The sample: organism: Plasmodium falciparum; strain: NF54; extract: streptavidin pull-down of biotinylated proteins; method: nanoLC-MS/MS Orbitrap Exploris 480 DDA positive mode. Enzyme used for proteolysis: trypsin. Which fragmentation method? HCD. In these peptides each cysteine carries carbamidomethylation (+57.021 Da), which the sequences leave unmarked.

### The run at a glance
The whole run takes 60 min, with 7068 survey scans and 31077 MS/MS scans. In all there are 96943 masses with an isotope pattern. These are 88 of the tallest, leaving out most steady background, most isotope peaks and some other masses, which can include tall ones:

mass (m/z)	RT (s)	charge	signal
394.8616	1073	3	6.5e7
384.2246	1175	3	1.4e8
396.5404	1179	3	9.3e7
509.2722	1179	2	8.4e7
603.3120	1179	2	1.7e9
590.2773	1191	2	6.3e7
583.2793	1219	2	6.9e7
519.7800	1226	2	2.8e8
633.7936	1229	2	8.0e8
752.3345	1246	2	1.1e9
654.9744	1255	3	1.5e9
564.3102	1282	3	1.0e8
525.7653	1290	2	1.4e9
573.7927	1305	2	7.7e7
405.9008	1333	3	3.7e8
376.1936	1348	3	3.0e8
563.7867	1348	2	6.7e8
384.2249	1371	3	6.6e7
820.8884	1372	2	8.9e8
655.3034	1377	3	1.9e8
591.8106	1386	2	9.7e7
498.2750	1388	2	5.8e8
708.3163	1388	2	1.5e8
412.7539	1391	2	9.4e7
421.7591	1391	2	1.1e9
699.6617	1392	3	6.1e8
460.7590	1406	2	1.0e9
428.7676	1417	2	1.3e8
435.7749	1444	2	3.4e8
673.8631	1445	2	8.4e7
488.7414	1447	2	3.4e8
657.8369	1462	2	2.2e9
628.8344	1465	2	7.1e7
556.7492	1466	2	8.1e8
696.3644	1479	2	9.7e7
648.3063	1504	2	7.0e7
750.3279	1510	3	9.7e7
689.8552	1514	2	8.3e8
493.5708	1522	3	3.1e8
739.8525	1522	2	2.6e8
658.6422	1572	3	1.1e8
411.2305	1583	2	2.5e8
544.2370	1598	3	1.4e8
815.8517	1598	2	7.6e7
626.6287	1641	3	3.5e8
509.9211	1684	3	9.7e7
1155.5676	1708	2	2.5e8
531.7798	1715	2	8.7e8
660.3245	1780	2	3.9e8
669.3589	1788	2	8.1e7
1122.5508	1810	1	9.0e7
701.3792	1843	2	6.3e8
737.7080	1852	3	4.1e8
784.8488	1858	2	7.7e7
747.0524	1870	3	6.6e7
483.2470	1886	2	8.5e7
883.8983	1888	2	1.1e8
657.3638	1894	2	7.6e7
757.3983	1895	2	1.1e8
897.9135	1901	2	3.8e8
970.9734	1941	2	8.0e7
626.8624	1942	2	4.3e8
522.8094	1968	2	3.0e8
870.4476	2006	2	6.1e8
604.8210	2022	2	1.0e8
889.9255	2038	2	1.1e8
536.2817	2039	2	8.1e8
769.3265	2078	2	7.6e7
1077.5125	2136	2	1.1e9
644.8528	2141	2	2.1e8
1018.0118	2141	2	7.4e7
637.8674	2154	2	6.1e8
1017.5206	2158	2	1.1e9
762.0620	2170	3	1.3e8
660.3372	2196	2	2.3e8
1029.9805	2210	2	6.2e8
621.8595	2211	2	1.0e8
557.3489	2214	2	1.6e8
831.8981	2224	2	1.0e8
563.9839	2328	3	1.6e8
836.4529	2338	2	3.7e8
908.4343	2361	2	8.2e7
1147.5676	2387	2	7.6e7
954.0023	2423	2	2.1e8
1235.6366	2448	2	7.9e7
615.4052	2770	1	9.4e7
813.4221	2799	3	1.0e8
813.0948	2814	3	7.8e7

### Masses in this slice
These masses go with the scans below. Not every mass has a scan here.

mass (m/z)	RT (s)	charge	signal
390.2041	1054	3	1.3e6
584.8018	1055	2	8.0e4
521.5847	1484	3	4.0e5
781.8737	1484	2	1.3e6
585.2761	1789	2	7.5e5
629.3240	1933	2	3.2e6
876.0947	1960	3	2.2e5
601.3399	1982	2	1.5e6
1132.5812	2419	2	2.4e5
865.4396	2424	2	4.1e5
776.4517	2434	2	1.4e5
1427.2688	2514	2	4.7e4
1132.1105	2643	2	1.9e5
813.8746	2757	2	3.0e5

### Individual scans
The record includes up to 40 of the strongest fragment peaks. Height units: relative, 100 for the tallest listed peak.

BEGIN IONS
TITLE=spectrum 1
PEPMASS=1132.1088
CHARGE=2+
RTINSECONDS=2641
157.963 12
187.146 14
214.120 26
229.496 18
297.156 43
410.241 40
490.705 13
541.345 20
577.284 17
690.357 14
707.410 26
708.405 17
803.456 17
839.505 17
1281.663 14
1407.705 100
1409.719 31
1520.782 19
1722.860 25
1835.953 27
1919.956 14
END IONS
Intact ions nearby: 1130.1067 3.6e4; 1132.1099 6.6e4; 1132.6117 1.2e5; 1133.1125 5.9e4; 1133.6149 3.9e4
Candidate: NVTILTTLPTENYLLDLSDK 90%
Ion assignments:
| m/z | ion |
|---|---|
| 214.120 | b2 |
| 297.156 | b3-18 |
| 410.241 | b4-18 |
| 577.284 | y5 |
| 690.357 | y6 |
| 803.456 | y7 |
| 1407.705 | y12 |
| 1520.782 | y13 |
| 1722.860 | y15 |
| 1835.953 | y16 |

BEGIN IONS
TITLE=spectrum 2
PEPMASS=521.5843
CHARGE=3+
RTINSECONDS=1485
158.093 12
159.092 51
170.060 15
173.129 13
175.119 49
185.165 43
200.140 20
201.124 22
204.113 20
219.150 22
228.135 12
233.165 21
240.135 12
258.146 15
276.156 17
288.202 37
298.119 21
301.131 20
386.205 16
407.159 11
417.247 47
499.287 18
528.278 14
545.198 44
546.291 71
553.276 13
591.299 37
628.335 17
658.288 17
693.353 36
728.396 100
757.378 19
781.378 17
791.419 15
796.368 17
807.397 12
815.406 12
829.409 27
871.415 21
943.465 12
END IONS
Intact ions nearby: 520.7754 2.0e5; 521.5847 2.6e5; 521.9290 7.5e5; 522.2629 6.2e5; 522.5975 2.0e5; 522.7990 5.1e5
Candidate: HYEDINSLSDIEK 99%
Ion assignments:
| m/z | ion |
|---|---|
| 258.146 | y2-18 |
| 276.156 | y2 |
| 301.131 | b2 |
| 545.198 | b4 |
| 591.299 | y5 |
| 658.288 | b5 |
| 791.419 | y7 |
Probable second peptide in the scan: KQELEENFEELR (3+, m/z 521.93): y1 175.119, y2 288.202, b3 386.205, y3 417.247, b4 499.287, y4 546.291, b5 628.335, b6 757.378, y6 807.397, b7 871.415

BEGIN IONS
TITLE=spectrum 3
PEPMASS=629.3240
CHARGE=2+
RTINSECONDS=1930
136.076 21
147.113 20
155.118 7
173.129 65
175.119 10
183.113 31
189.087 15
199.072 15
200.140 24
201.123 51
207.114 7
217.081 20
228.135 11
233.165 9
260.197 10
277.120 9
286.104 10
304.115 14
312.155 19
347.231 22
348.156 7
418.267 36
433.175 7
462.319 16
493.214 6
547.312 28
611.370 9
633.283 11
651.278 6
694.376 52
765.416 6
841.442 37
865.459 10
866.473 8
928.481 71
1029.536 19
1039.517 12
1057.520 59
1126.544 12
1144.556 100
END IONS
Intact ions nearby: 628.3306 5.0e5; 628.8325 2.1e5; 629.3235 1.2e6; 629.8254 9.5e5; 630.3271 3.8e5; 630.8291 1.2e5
Candidate: ISESFFEASLK 99%
Ion assignments:
| m/z | ion |
|---|---|
| 147.113 | y1 |
| 173.129 | a2 |
| 183.113 | b2-18 |
| 189.087 | SE-28 internal |
| 199.072 | SE-18 internal |
| 201.123 | b2 |
| 217.081 | SE internal |
| 260.197 | y2 |
| 277.120 | FE internal |
| 286.104 | SES-18 internal |
| 304.115 | SES internal |
| 312.155 | b3-18 |
| 347.231 | y3 |
| 348.156 | FEA internal |
| 418.267 | y4 |
| 547.312 | y5 |
| 694.376 | y6 |
| 841.442 | y7 |
| 928.481 | y8 |
| 1039.517 | y9-18 |
| 1057.520 | y9 |
| 1126.544 | y10-18 |
| 1144.556 | y10 |

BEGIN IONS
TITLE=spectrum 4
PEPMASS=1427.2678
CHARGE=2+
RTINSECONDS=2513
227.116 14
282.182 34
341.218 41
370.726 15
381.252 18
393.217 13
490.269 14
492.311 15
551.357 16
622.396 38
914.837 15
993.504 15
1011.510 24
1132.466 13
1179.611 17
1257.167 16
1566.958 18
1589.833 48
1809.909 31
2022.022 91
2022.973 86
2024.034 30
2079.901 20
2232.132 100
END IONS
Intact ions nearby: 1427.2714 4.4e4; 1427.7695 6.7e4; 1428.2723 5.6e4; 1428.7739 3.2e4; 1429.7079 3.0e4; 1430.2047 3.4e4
Candidate: VIQPLAPIPDGYPELASVNFGNSTVVR 90%
Ion assignments:
| m/z | ion |
|---|---|
| 282.182 | PLA internal |
| 341.218 | b3 |
| 551.357 | b5 |
| 622.396 | b6 |
| 993.504 | y9 |
| 1011.510 | y19^2 |
| 1179.611 | y11 |
| 1257.167 | y24^2 |
| 1589.833 | y15 |
| 1809.909 | y17 |
| 2022.022 | y19 |
| 2232.132 | y21 |

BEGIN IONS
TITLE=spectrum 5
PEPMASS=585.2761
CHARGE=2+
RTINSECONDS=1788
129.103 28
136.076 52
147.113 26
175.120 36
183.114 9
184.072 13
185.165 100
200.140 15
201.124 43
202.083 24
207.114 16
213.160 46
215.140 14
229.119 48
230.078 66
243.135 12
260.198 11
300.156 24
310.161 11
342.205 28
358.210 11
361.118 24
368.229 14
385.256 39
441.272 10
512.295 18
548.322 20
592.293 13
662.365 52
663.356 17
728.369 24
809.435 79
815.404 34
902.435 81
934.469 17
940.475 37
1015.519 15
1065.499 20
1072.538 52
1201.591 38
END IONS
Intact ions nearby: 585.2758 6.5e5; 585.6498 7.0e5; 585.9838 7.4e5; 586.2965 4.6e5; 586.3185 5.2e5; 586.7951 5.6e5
Candidate: NDMFNYPLR 99%
Ion assignments:
| m/z | ion |
|---|---|
| 136.076 | immonium Y |
| 175.120 | y1 |
| 202.083 | a2 |
| 230.078 | b2 |
| 361.118 | b3 |
| 368.229 | y3-17 |
| 385.256 | y3 |
| 548.322 | y4 |
| 662.365 | y5 |
| 809.435 | y6 |
| 940.475 | y7 |
Probable second peptide in the scan: IVEVIEGLSSSESHIR (3+, m/z 585.65): b2 213.160, b3 342.205, b4 441.272, y4 512.295, y6 728.369, y7 815.404, y8 902.435, y9 1015.519, y10 1072.538, y11 1201.591

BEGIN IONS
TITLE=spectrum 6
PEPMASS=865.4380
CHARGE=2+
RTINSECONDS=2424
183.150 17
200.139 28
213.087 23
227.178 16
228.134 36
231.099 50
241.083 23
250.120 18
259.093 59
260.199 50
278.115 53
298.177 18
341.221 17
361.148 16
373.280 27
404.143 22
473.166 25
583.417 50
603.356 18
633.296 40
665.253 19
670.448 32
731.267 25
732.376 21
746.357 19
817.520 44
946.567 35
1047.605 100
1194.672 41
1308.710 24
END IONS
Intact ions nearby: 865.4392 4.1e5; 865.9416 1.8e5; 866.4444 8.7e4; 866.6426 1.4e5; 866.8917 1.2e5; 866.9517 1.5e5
Candidate: EEYNFTEFSPIILK 99%
Ion assignments:
| m/z | ion |
|---|---|
| 231.099 | a2 |
| 241.083 | b2-18 |
| 250.120 | YN-28 internal |
| 259.093 | b2 |
| 260.199 | y2 |
| 278.115 | YN internal |
| 298.177 | SPI internal |
| 373.280 | y3 |
| 404.143 | b3-18 |
| 583.417 | y5 |
| 665.253 | b5-18 |
| 670.448 | y6 |
| 817.520 | y7 |
| 946.567 | y8 |
| 1047.605 | y9 |
| 1194.672 | y10 |
| 1308.710 | y11 |

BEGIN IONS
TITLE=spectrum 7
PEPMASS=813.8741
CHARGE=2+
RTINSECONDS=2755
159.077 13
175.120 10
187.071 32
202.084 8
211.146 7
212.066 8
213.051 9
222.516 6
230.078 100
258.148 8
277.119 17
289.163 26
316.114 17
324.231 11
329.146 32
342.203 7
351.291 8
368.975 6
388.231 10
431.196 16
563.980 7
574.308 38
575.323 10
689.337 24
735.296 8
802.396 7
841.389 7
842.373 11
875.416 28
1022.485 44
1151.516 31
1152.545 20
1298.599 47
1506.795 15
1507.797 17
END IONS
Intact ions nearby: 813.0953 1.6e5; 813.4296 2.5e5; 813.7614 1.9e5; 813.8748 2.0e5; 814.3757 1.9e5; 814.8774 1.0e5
Candidate: DNVFEFWDWVGGR 99%
Ion assignments:
| m/z | ion |
|---|---|
| 175.120 | y1 |
| 202.084 | a2 |
| 212.066 | b2-18 |
| 213.051 | b2-17 |
| 230.078 | b2 |
| 277.119 | FE internal |
| 289.163 | y3 |
| 329.146 | b3 |
| 388.231 | y4 |
| 574.308 | y5 |
| 689.337 | y6 |
| 735.296 | b6-17 |
| 875.416 | y7 |
| 1022.485 | y8 |
| 1151.516 | y9 |
| 1298.599 | y10 |

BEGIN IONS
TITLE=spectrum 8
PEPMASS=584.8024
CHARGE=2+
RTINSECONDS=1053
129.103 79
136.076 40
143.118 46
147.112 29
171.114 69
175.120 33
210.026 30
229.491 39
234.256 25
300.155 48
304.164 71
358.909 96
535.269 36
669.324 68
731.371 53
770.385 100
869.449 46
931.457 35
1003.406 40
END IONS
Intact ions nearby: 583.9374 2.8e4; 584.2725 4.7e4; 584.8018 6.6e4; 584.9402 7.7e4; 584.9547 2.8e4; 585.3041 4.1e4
Candidate: VAEVTHLDER 99%
Ion assignments:
| m/z | ion |
|---|---|
| 143.118 | a2 |
| 171.114 | b2 |
| 175.120 | y1 |
| 300.155 | b3 |
| 304.164 | y2 |
| 535.269 | y9^2 |
| 669.324 | y5 |
| 770.385 | y6 |
| 869.449 | y7 |

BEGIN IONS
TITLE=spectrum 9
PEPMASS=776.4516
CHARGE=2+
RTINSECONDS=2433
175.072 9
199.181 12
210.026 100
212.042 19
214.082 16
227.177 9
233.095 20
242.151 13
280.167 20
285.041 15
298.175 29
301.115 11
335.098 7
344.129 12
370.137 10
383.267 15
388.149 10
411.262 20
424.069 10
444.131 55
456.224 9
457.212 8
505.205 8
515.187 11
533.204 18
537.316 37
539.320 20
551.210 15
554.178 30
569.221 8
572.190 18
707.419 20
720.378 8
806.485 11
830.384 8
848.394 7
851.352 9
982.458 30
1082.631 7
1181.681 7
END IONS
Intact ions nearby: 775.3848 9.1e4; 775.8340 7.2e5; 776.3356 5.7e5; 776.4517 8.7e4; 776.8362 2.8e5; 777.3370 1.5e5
Candidate: LLGSFDLVGIPPAPR 90%
Ion assignments:
| m/z | ion |
|---|---|
| 199.181 | a2 |
| 227.177 | b2 |
| 537.316 | y5 |
| 707.419 | y7 |
| 806.485 | y8 |
| 1181.681 | y11 |

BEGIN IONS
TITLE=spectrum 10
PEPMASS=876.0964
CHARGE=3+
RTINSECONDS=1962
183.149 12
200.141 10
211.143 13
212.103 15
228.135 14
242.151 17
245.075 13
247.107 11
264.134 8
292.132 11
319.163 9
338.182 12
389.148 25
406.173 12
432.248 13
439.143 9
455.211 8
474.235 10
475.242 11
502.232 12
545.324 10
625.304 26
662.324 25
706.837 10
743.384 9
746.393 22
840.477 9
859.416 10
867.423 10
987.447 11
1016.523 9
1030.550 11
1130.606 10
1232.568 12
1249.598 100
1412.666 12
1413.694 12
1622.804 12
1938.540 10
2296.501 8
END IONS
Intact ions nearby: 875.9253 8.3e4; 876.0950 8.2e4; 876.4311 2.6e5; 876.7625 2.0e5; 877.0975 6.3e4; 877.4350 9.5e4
Candidate: QYNIQIDEPLYPNYEGTIHYR 90%
Ion assignments:
| m/z | ion |
|---|---|
| 183.149 | PL-28 internal |
| 200.141 | NI-28 internal |
| 211.143 | PL internal |
| 212.103 | PN internal |
| 228.135 | NI internal |
| 242.151 | IQ internal |
| 245.075 | DE internal |
| 264.134 | a2 |
| 292.132 | b2 |
| 338.182 | y2 |
| 389.148 | b3-17 |
| 406.173 | b3 |
| 475.242 | y3 |
| 502.232 | b4-17 |
| 625.304 | y10^2 |
| 706.837 | y11^2 |
| 743.384 | b6-17 |
| 746.393 | y6 |
| 867.423 | y14-18^2 |
| 987.447 | b8-17 |
| 1232.568 | y10-17 |
| 1249.598 | y10 |
| 1412.666 | y11 |
| 1622.804 | y13 |

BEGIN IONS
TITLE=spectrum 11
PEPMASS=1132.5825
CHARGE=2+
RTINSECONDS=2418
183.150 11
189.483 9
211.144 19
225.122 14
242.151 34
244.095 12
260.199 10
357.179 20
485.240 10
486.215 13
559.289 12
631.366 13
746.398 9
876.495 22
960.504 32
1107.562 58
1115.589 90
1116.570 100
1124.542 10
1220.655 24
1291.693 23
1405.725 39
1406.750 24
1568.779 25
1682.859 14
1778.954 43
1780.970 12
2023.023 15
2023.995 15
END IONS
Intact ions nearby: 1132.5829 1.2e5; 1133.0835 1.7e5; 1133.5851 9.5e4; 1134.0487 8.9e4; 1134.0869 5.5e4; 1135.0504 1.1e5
Candidate: LQDEPLYNAIFSQNLEEIK 99%
Ion assignments:
| m/z | ion |
|---|---|
| 183.150 | PL-28 internal |
| 211.144 | PL internal |
| 225.122 | b2-17 |
| 242.151 | b2 |
| 244.095 | QD internal |
| 260.199 | y2 |
| 357.179 | b3 |
| 485.240 | QNLE internal |
| 486.215 | b4 |
| 559.289 | PLYNA internal |
| 631.366 | y5 |
| 960.504 | y8 |
| 1107.562 | y9 |
| 1220.655 | y10 |
| 1291.693 | y11 |
| 1405.725 | y12 |
| 1568.779 | y13 |
| 1778.954 | y15 |
| 2023.023 | y17 |

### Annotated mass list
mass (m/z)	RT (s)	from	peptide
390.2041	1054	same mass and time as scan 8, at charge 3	VAEVTHLDER
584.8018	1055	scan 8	VAEVTHLDER
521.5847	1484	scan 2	HYEDINSLSDIEK
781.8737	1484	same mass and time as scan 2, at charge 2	HYEDINSLSDIEK
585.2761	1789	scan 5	NDMFNYPLR
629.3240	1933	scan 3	ISESFFEASLK
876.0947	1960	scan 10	QYNIQIDEPLYPNYEGTIHYR
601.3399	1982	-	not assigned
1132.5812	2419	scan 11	LQDEPLYNAIFSQNLEEIK
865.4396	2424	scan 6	EEYNFTEFSPIILK
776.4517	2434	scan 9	LLGSFDLVGIPPAPR
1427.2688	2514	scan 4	VIQPLAPIPDGYPELASVNFGNSTVVR
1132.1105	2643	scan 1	NVTILTTLPTENYLLDLSDK
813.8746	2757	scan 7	DNVFEFWDWVGGR